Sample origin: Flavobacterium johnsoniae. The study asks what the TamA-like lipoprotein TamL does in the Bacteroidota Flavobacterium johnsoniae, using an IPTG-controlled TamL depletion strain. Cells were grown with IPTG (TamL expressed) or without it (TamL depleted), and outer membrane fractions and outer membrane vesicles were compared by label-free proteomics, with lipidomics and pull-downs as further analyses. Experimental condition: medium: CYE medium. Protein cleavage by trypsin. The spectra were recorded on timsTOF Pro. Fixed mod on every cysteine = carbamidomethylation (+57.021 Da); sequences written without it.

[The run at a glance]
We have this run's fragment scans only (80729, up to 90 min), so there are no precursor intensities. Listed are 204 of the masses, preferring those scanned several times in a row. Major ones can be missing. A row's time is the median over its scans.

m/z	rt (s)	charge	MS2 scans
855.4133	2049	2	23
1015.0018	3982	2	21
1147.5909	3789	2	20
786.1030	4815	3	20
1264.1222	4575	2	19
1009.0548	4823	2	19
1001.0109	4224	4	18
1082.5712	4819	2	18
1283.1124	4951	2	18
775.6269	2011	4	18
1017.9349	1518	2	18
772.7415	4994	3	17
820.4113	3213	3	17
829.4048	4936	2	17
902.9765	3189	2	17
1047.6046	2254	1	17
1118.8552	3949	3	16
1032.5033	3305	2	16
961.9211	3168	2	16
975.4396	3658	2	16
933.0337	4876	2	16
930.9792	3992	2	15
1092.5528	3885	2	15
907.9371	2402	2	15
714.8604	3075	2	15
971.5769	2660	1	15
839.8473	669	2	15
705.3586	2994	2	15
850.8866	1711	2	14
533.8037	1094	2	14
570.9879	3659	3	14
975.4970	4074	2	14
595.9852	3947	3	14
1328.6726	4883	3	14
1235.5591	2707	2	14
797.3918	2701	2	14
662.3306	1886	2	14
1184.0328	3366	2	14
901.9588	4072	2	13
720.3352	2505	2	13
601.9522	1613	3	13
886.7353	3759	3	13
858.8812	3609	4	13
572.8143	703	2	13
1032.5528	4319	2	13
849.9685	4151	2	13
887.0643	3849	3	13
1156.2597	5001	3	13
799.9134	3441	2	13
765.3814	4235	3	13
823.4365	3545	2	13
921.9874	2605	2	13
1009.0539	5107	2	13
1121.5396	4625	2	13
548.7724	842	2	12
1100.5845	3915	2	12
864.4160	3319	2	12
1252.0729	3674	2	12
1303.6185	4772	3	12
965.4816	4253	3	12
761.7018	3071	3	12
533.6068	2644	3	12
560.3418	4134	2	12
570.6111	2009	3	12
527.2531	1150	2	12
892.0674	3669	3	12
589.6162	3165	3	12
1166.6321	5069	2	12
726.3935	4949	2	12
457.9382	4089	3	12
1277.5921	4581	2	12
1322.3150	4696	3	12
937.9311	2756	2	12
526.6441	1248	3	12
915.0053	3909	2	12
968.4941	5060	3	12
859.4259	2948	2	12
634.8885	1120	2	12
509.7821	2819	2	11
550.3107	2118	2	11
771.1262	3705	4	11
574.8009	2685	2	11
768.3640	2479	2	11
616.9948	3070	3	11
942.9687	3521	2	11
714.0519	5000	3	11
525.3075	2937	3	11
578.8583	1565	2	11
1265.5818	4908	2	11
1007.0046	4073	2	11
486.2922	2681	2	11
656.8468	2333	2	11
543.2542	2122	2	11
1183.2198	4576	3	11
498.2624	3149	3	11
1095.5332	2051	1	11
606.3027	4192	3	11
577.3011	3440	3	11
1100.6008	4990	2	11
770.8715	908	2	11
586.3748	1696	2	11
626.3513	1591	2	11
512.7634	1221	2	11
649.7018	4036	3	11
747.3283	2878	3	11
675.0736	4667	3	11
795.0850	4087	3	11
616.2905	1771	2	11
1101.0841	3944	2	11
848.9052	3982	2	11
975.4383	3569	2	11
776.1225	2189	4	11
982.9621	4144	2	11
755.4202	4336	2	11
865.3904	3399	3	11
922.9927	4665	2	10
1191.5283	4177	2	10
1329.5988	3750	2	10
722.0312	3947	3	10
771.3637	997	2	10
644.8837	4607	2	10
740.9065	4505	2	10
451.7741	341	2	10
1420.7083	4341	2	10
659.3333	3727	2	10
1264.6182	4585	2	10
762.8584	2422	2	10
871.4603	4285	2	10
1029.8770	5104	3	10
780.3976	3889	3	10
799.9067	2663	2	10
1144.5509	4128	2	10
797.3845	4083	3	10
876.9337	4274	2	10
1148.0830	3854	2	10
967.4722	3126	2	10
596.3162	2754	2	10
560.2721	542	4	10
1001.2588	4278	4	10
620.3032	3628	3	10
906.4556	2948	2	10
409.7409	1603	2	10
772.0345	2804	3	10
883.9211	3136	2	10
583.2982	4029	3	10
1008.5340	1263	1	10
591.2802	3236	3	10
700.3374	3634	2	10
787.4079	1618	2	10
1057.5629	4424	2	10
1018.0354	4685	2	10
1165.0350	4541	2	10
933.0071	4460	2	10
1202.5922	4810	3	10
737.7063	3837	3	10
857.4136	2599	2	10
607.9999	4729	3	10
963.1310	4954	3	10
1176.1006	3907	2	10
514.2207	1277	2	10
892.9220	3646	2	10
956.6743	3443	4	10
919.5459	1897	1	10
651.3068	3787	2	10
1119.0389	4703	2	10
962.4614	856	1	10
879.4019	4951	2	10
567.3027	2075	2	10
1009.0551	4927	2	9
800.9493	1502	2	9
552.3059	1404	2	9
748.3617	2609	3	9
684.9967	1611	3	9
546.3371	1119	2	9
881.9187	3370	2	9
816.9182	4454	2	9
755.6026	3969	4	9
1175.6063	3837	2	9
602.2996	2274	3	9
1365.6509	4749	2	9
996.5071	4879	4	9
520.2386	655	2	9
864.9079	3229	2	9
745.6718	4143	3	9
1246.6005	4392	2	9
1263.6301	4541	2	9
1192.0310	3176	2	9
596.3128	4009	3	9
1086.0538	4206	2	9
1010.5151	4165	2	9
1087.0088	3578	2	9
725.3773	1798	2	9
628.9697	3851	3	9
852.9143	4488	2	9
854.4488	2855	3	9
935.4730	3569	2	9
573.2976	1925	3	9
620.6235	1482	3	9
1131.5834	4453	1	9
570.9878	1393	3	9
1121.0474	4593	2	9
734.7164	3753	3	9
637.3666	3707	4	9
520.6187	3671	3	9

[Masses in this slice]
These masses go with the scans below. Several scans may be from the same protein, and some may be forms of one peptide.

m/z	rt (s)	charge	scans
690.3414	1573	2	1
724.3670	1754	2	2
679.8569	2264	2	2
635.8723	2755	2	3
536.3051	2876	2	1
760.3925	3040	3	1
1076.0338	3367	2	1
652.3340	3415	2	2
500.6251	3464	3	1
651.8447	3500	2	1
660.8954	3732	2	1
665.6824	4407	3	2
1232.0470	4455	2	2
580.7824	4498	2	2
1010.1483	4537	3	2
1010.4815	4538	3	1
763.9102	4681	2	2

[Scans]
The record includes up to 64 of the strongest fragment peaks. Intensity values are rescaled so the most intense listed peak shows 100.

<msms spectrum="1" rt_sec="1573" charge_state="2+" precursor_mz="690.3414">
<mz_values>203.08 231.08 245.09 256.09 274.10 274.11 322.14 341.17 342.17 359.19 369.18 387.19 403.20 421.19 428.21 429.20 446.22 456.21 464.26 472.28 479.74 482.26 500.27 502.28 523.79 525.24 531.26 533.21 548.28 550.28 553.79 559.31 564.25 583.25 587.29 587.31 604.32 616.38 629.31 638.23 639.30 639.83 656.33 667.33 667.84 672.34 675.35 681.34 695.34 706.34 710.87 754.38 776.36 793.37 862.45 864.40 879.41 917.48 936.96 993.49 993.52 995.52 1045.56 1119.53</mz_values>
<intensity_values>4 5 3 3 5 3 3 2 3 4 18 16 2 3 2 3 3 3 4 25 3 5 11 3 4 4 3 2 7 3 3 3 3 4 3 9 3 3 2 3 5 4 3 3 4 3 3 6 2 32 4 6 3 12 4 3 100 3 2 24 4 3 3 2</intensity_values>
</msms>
Leading candidate: N(deam)GTLISSGTGQTSR
Probability: 98%
Protein: Bifunctional purine biosynthesis protein PurH (purH, A0A1M5GMY3)
Labelled peaks: 548.28 = y5, 706.34 = y7, 793.37 = y8, 993.49 = y10, 553.79 = y11^2, 604.32 = y12^2, 274.10 = b3, 387.19 = b4, 500.27 = b5, 587.31 = b6, 531.26 = y5-NH3, 776.36 = y8-NH3, 256.09 = b3-H2O, 369.18 = b4-H2O, 482.26 = b5-H2O, 656.33 = b7-H2O, 359.19 = a4, 472.28 = a5, 559.31 = a6, 681.34 = p-H2O^2

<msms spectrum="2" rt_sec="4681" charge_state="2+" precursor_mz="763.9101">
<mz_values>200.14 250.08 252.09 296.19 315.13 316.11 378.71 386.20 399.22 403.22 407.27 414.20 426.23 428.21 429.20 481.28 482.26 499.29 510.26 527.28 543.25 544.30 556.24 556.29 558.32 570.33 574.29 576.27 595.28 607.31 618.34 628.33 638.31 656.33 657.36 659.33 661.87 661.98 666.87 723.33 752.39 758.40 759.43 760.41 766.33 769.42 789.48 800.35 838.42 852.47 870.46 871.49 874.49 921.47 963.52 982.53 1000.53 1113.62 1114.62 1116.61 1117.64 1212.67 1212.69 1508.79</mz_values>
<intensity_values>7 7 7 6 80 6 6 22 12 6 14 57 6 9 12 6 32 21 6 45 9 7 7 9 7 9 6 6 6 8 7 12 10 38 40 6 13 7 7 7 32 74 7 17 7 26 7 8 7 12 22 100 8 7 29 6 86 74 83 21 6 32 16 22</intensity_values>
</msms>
Leading candidate: GEQVLEITSYFIK
Probability: 99%
Protein: 5'-Nucleotidase domain protein (Fjoh_3472, A5FE84)
Labelled peaks: 407.27 = y3, 570.33 = y4, 657.36 = y5, 758.40 = y6, 871.49 = y7, 1000.53 = y8, 1113.62 = y9, 1212.69 = y10, 315.13 = b3, 414.20 = b4, 527.28 = b5, 656.33 = b6, 769.42 = b7, 870.46 = b8, 982.53 = y8-H2O, 661.87 = y11-H2O^2, 510.26 = b5-NH3, 638.31 = b6-H2O, 752.39 = b7-NH3, 386.20 = a4, 499.29 = a5, 628.33 = a6, 1114.62 = y9+i

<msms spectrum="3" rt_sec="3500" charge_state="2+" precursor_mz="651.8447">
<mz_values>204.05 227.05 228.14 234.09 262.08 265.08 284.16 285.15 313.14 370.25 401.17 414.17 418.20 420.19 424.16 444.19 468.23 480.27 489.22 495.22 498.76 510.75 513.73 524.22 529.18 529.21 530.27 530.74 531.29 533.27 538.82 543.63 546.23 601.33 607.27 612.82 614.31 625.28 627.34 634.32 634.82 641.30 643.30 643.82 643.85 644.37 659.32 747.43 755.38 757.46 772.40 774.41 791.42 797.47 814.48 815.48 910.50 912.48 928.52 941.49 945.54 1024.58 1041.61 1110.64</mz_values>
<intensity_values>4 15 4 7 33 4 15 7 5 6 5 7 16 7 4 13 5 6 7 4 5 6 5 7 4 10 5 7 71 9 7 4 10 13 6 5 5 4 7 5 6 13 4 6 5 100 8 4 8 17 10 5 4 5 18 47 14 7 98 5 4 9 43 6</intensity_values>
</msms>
Leading candidate: TCLNGLLIQDR
Probability: 99%
Protein: Bifunctional purine biosynthesis protein PurH (purH, A0A1M5GMY3)
Labelled peaks: 418.20 = y3, 531.29 = y4, 644.37 = y5, 757.46 = y6, 814.48 = y7, 928.52 = y8, 1041.61 = y9, 601.33 = y10^2, 262.08 = b2, 489.22 = b4, 546.23 = b5, 659.32 = b6, 772.40 = b7, 401.17 = y3-NH3, 627.34 = y5-NH3, 797.47 = y7-NH3, 910.50 = y8-H2O, 1024.58 = y9-NH3, 529.21 = b5-NH3, 641.30 = b6-H2O, 755.38 = b7-NH3, 234.09 = a2

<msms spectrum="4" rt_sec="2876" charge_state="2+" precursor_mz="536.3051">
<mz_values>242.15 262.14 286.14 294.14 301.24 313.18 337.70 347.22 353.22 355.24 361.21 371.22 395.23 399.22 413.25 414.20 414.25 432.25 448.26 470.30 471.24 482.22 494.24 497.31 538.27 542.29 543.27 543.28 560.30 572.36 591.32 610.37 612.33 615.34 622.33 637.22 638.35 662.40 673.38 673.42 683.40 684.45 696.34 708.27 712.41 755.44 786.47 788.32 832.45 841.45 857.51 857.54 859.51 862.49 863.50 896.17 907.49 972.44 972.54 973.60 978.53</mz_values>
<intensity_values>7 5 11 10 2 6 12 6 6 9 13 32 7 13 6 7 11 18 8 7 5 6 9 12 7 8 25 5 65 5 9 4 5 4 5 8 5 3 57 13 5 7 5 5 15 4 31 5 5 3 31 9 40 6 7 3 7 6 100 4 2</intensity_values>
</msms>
Leading candidate: VDALIQAVDK
Probability: 99%
Protein: Bifunctional purine biosynthesis protein PurH (purH, A0A1M5GMY3)
Labelled peaks: 262.14 = y2, 361.21 = y3, 432.25 = y4, 560.30 = y5, 673.38 = y6, 786.47 = y7, 857.51 = y8, 972.54 = y9, 286.14 = b3, 399.22 = b4, 542.29 = y5-H2O, 543.27 = y5-NH3, 907.49 = b9-H2O, 371.22 = a4, 242.15 = internal IQ, 313.18 = internal IQA

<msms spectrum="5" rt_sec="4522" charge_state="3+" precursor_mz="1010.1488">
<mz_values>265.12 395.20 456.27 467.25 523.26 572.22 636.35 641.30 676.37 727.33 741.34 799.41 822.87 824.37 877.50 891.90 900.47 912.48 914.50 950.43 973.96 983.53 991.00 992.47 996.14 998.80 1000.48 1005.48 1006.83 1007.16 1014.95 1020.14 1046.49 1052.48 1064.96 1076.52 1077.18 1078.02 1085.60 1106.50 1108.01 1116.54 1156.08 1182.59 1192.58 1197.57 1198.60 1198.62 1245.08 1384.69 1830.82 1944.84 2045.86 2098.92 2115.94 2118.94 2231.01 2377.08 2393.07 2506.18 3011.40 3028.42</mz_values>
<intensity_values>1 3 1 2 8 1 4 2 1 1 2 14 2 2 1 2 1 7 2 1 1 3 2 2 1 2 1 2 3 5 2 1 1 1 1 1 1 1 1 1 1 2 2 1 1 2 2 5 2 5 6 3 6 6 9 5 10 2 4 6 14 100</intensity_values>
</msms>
Leading candidate: YESNINRPAFSDSYWNTALYLGAGYR
Probability: 99%
Protein: Alpha-ketoglutarate decarboxylase (SAMN05444388_101693, A0A1M5H4P3)
Labelled peaks: 395.20 = y3, 523.26 = y5, 636.35 = y6, 799.41 = y7, 912.48 = y8, 983.53 = y9, 1198.62 = y11, 1384.69 = y12, 992.47 = y17^2, 1076.52 = y19^2, 1192.58 = b10, 741.34 = b13^2, 822.87 = b14^2, 1830.82 = b15, 1944.84 = b16, 2045.86 = b17, 2393.07 = b20, 2506.18 = b21, 1014.95 = b17-NH3^2, 2098.92 = b18-H2O, 1106.50 = b19-H2O^2, 1245.08 = b21-NH3^2, 265.12 = a2, 3028.42 = p

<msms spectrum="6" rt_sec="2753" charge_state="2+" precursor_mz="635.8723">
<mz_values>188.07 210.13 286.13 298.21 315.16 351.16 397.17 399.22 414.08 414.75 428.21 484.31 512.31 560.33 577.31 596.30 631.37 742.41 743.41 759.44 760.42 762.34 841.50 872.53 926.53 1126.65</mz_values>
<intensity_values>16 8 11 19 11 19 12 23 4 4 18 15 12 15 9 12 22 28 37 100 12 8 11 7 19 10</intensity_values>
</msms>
Against scan 4, this peptide measures about 199.13 Da heavier. Recurring here: scan 4's b3 and b4. Shifted by that mass: that scan's y3 to 560.33 (y5 here), y4 to 631.37 (y6 here), y5 to 759.44 (y7 here), y6 to 872.53 (y8 here).
Leading candidate: VDALIQAVDKAK
Probability: 90%
Protein: Bifunctional purine biosynthesis protein PurH (purH, A0A1M5GMY3)
Labelled peaks: 560.33 = y5, 631.37 = y6, 759.44 = y7, 872.53 = y8, 286.13 = b3, 399.22 = b4, 512.31 = b5, 742.41 = y7-NH3, 484.31 = y9-H2O^2, 298.21 = internal ALI, 315.16 = internal DKA

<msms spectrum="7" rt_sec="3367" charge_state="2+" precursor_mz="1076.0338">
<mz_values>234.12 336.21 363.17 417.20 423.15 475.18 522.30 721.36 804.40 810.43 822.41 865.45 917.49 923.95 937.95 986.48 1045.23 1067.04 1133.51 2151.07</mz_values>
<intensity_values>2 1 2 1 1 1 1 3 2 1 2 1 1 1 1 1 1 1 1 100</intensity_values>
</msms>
Leading candidate: LHEQNVTLYSTGGTQDFIK
Probability: 60%
Other contenders: other [40%]
Protein: Bifunctional purine biosynthesis protein PurH (purH, A0A1M5GMY3), if the peptide is right
Labelled peaks: 522.30 = y4, 865.45 = y8, 721.36 = b6, 822.41 = b7, 804.40 = b7-H2O, 917.49 = b8-H2O, 937.95 = b17-NH3^2, 1067.04 = p-H2O^2, 2151.07 = p

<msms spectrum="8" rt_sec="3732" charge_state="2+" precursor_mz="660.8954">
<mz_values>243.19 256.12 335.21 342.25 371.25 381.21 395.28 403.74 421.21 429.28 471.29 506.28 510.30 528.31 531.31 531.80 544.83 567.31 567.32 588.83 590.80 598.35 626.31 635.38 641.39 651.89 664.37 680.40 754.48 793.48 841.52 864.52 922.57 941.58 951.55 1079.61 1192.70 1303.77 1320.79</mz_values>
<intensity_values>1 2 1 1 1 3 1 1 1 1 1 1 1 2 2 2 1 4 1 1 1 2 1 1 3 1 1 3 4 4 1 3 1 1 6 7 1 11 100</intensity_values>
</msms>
Leading candidate: KIQSALISVFSK
Probability: 99%
Protein: Bifunctional purine biosynthesis protein PurH (purH, A0A1M5GMY3)
Labelled peaks: 381.21 = y3, 567.32 = y5, 680.40 = y6, 793.48 = y7, 864.52 = y8, 951.55 = y9, 1079.61 = y10, 1192.70 = y11, 528.31 = b5, 641.39 = b6, 754.48 = b7, 841.52 = b8, 531.31 = y10-H2O^2, 531.80 = y10-NH3^2, 510.30 = b5-H2O, 922.57 = b9-H2O, 342.25 = a3, 651.89 = p-H2O^2, 1320.79 = p

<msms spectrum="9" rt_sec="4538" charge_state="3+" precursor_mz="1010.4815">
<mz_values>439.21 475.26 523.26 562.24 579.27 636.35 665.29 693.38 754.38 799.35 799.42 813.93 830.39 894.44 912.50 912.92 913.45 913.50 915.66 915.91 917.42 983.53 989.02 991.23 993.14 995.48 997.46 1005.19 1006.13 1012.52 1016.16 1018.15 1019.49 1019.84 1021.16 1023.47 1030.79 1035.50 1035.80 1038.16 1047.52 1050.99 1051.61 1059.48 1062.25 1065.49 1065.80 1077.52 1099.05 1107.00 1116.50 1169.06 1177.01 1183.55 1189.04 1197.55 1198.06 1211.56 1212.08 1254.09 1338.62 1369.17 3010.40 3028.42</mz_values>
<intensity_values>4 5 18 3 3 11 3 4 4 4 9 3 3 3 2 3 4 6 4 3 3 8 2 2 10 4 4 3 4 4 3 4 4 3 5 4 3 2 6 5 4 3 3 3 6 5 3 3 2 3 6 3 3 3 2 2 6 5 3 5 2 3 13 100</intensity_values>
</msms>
Against scan 5, the neutral mass is about 1.00 Da heavier. The peaks in common include that scan's y5, y6, y7, y8 and y9.
Leading candidate: YESNINRPAFSDSYWN(deam)TALYLGAGYR
Probability: 75%
Other contenders: YESNIN(deam)RPAFSDSYWNTALYLGAGYR [5%]; other [20%]
Localization is not certain.
Protein: Alpha-ketoglutarate decarboxylase (SAMN05444388_101693, A0A1M5H4P3), if the peptide is right
Labelled peaks for the first candidate: 523.26 = y5, 636.35 = y6, 799.42 = y7, 912.50 = y8, 983.53 = y9, 1212.08 = y21^2, 1369.17 = y24^2, 439.21 = b7^2, 915.91 = b15^2, 1059.48 = b18^2, 1197.55 = b20^2, 1254.09 = b21^2, 1019.49 = y18-H2O^2, 1107.00 = b19-H2O^2, 1189.04 = b20-NH3^2, 1198.06 = b20^2+i

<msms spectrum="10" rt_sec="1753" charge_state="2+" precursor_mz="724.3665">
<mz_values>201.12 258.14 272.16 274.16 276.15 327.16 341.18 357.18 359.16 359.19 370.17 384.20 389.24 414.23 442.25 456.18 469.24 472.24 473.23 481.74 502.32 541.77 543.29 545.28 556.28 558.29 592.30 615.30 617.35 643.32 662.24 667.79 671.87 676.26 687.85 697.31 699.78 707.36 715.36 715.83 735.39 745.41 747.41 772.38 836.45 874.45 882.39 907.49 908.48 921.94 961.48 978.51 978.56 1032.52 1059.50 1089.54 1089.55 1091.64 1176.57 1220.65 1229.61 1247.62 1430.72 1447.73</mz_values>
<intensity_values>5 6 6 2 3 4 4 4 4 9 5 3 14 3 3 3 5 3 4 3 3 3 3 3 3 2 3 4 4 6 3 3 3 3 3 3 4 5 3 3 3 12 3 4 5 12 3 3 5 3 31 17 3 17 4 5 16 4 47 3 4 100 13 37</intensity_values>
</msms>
Leading candidate: TVASGASEQDIIEK
Probability: 99%
Protein: Bifunctional purine biosynthesis protein PurH (purH, A0A1M5GMY3)
Labelled peaks: 276.15 = y2, 389.24 = y3, 502.32 = y4, 617.35 = y5, 745.41 = y6, 874.45 = y7, 961.48 = y8, 1032.52 = y9, 1089.55 = y10, 545.28 = y10^2, 1176.57 = y11, 1247.62 = y12, 201.12 = b2, 272.16 = b3, 359.19 = b4, 1059.50 = b11, 258.14 = y2-H2O, 472.24 = y8-H2O^2, 1229.61 = y12-H2O, 615.30 = y12-H2O^2, 341.18 = b4-H2O, 469.24 = b6-H2O, 556.28 = b7-H2O, 715.36 = p-H2O^2, 1447.73 = p, 357.18 = internal QDI

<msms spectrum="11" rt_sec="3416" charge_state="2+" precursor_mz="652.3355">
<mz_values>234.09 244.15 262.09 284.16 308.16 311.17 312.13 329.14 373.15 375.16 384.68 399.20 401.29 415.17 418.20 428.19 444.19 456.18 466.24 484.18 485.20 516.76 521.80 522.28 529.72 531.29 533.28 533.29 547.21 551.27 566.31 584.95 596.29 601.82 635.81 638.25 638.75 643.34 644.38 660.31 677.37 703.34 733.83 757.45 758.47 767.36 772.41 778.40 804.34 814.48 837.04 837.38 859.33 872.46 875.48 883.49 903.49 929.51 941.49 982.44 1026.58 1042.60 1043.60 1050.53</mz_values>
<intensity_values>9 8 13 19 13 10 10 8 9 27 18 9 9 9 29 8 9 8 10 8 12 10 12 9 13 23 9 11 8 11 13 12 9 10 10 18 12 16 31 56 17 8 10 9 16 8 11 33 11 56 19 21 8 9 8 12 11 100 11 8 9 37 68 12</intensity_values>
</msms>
Compared with scan 3, the neutral mass is about 0.98 Da heavier. Recurring here: scan 3's b2, y3, y4, y5, y6 and y7. Moved by the same mass, divided by the ion's charge: that scan's b6 to 660.31, y8 to 929.51, y9 to 1042.60, y10^2 to 601.82.
Leading candidate: TCLN(deam)GLLIQDR
Probability: 99%
Protein: Bifunctional purine biosynthesis protein PurH (purH, A0A1M5GMY3)
Labelled peaks: 418.20 = y3, 531.29 = y4, 644.38 = y5, 757.45 = y6, 814.48 = y7, 929.51 = y8, 1042.60 = y9, 521.80 = y9^2, 601.82 = y10^2, 262.09 = b2, 375.16 = b3, 660.31 = b6, 234.09 = a2, 643.34 = p-H2O^2

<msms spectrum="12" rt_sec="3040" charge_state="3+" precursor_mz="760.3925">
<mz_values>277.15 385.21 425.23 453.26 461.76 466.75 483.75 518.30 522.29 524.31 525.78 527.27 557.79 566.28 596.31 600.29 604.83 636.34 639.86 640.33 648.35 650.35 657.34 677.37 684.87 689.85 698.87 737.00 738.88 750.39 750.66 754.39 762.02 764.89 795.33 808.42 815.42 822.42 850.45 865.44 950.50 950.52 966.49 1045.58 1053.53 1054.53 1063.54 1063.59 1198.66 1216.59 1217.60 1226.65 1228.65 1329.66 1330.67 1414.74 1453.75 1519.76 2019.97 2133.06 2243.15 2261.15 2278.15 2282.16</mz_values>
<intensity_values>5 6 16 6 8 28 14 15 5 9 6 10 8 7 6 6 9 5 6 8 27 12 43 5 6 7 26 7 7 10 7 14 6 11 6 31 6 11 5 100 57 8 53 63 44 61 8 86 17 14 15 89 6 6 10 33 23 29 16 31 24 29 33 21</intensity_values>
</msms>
Leading candidate: KLHEQNVTLYSTGGTQDFIK
Probability: 99%
Protein: Bifunctional purine biosynthesis protein PurH (purH, A0A1M5GMY3)
Labelled peaks: 522.29 = y4, 650.35 = y5, 808.42 = y7, 865.44 = y8, 966.49 = y9, 483.75 = y9^2, 1053.53 = y10, 527.27 = y10^2, 1216.59 = y11, 1329.66 = y12, 822.42 = y15^2, 636.34 = b5, 750.39 = b6, 425.23 = b7^2, 950.50 = b8, 1063.59 = b9, 1226.65 = b10, 657.34 = b11^2, 1414.74 = b12, 764.89 = b14^2, 815.42 = b15^2, 2019.97 = b18, 2133.06 = b19, 600.29 = y11-NH3^2, 466.75 = b8-H2O^2, 1045.58 = b9-H2O, 604.83 = b10-H2O^2, 648.35 = b11-H2O^2, 698.87 = b12-H2O^2, 1453.75 = b13-H2O, 1198.66 = a10, 754.39 = p-H2O^3, 277.15 = internal LY, 1217.60 = y11+i, 1330.67 = y12+i

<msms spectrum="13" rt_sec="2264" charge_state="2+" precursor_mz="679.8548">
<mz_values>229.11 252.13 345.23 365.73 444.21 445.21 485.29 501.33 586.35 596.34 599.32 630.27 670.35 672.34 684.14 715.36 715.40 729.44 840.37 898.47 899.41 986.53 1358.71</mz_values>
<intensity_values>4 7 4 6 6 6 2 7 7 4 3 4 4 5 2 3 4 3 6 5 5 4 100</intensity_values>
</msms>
Leading candidate: no reliable match

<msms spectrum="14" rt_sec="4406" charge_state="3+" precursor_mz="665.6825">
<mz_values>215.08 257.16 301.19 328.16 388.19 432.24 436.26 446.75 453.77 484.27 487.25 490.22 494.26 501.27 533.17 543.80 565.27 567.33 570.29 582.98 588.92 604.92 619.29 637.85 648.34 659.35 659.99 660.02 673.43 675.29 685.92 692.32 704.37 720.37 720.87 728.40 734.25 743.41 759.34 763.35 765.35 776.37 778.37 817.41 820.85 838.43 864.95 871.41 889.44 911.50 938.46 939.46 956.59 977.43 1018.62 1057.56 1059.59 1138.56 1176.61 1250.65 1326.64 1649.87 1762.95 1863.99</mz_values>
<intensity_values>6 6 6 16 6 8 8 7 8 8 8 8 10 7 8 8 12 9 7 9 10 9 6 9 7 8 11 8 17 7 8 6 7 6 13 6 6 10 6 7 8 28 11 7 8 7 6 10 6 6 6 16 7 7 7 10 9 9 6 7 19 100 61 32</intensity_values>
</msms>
Leading candidate: MTLPLIHVLNTCTPQEK
Probability: 90%
Protein: Octaprenyl-diphosphate synthase (SAMN05444388_101119, A0A1M5FVD4)
Labelled peaks: 501.27 = y4, 977.43 = y8, 1326.64 = y11, 720.37 = y12^2, 1649.87 = y14, 1762.95 = y15, 1863.99 = y16, 1018.62 = b9, 215.08 = b2-H2O, 328.16 = b3-H2O

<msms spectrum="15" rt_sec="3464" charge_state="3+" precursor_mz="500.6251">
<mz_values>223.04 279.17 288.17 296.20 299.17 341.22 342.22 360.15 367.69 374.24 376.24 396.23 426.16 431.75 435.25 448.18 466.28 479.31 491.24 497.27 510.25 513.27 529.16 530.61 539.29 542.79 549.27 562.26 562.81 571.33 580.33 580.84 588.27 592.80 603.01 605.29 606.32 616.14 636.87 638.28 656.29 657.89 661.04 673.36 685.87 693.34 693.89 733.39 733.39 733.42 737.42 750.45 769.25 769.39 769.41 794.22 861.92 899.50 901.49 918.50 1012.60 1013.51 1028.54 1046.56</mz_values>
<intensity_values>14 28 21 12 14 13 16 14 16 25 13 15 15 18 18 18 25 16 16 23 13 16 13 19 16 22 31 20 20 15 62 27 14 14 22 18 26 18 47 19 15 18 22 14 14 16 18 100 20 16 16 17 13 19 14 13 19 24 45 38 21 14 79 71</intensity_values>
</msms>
Leading candidate: NILIQGKPFDINK
Probability: 99%
Protein: 5'-Nucleotidase domain protein (Fjoh_3472, A5FE84)
Labelled peaks: 374.24 = y3, 733.39 = y6, 918.50 = y8, 1046.56 = y9, 580.33 = y10^2, 636.87 = y11^2, 341.22 = b3, 901.49 = y8-NH3, 1028.54 = y9-H2O, 571.33 = y10-H2O^2, 750.45 = b7-NH3, 360.15 = internal PFD

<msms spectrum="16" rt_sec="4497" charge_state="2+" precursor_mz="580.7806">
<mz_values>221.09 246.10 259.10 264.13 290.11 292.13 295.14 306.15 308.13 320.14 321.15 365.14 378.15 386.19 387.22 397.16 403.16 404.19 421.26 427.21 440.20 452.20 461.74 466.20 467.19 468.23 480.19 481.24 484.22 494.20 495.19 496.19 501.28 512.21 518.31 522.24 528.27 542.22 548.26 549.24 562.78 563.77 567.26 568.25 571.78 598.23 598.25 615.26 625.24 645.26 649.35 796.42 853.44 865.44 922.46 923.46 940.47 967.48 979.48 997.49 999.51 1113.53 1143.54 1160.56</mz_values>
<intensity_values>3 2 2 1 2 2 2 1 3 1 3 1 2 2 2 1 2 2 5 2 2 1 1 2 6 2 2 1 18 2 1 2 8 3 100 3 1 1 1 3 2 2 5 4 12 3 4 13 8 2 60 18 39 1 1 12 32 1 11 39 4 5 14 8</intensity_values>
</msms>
Leading candidate: YGSGFMPFVR
Probability: 99%
Protein: Alpha-ketoglutarate decarboxylase (SAMN05444388_101693, A0A1M5H4P3)
Labelled peaks: 421.26 = y3, 518.31 = y4, 649.35 = y5, 796.42 = y6, 853.44 = y7, 940.47 = y8, 997.49 = y9, 221.09 = b2, 308.13 = b3, 365.14 = b4, 512.21 = b5, 501.28 = y4-NH3, 922.46 = y8-H2O, 923.46 = y8-NH3, 461.74 = y8-H2O^2, 979.48 = y9-H2O, 290.11 = b3-H2O, 494.20 = b5-H2O, 625.24 = b6-H2O, 484.22 = a5, 571.78 = p-H2O^2, 1160.56 = p, 292.13 = internal SGF

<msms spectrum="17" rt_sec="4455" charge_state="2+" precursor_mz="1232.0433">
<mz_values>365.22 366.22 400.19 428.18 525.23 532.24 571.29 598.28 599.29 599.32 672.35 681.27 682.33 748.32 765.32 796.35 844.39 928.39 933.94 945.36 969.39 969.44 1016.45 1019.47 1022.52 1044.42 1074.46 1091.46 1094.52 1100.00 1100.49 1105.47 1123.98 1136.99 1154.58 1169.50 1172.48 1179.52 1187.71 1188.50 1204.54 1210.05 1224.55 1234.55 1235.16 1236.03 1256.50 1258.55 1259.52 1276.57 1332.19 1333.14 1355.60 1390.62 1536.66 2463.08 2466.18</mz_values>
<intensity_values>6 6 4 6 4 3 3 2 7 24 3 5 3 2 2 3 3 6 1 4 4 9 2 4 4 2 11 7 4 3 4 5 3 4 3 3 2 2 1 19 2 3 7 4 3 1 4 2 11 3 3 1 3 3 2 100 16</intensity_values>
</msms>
Leading candidate: TYYVATNDYLAN(deam)GGDNMSFFAK
Probability: 80%
Other contenders: other [20%]
Protein: 5'-Nucleotidase domain protein (Fjoh_3472, A5FE84), if the peptide is right
Labelled peaks: 365.22 = y3, 599.32 = y5, 844.39 = y7, 1016.45 = y9, 1188.50 = y11, 1259.52 = y12, 1100.00 = y20^2, 428.18 = b3, 598.28 = b5, 928.39 = b8, 1091.46 = b9, 1204.54 = b10, 1390.62 = b12, 1355.60 = y13-NH3, 796.35 = b7-NH3, 1074.46 = b9-NH3, 1258.55 = b11-NH3, 400.19 = a3

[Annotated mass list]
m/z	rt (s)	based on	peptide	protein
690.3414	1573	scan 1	N(deam)GTLISSGTGQTSR	purH
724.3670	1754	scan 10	TVASGASEQDIIEK	purH
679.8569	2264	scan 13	unknown	-
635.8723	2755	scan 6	VDALIQAVDKAK	purH
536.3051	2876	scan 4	VDALIQAVDK	purH
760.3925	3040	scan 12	KLHEQNVTLYSTGGTQDFIK	purH
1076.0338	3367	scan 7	LHEQNVTLYSTGGTQDFIK (uncertain)	purH, if the peptide is right
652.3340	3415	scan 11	TCLN(deam)GLLIQDR	purH
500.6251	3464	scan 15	NILIQGKPFDINK	5'-Nucleotidase domain protein (A5FE84)
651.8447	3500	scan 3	TCLNGLLIQDR	purH
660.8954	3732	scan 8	KIQSALISVFSK	purH
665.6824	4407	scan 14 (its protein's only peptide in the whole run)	MTLPLIHVLNTCTPQEK	Octaprenyl-diphosphate synthase (A0A1M5FVD4) (rests on one peptide)
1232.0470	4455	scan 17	TYYVATNDYLAN(deam)GGDNMSFFAK (uncertain)	5'-Nucleotidase domain protein (A5FE84), if the peptide is right
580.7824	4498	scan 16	YGSGFMPFVR	Alpha-ketoglutarate decarboxylase (A0A1M5H4P3)
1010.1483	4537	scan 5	YESNINRPAFSDSYWNTALYLGAGYR	Alpha-ketoglutarate decarboxylase (A0A1M5H4P3)
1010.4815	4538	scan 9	YESNINRPAFSDSYWN(deam)TALYLGAGYR (uncertain)	Alpha-ketoglutarate decarboxylase (A0A1M5H4P3), if the peptide is right
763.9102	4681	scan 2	GEQVLEITSYFIK	5'-Nucleotidase domain protein (A5FE84)

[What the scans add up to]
- Scans 1, 3, 4, 6, 8, 10, 11 and 12: 7 peptides of Bifunctional purine biosynthesis protein PurH (purH, A0A1M5GMY3). These scans cover residues 15-26, 35-54, 122-135, 369-379 and 425-450 of its 517 residues. Scan 7 may belong here too.
- Scans 2 and 15: 2 peptides of 5'-Nucleotidase domain protein (Fjoh_3472, A5FE84). These scans cover residues 155-167 and 189-201 of its 259 residues. Scan 17 may belong here too.
- Scans 5 and 16: 2 peptides of Alpha-ketoglutarate decarboxylase (SAMN05444388_101693, A0A1M5H4P3). These scans cover residues 125-150 and 171-180 of its 183 residues. Scan 9 may belong here too.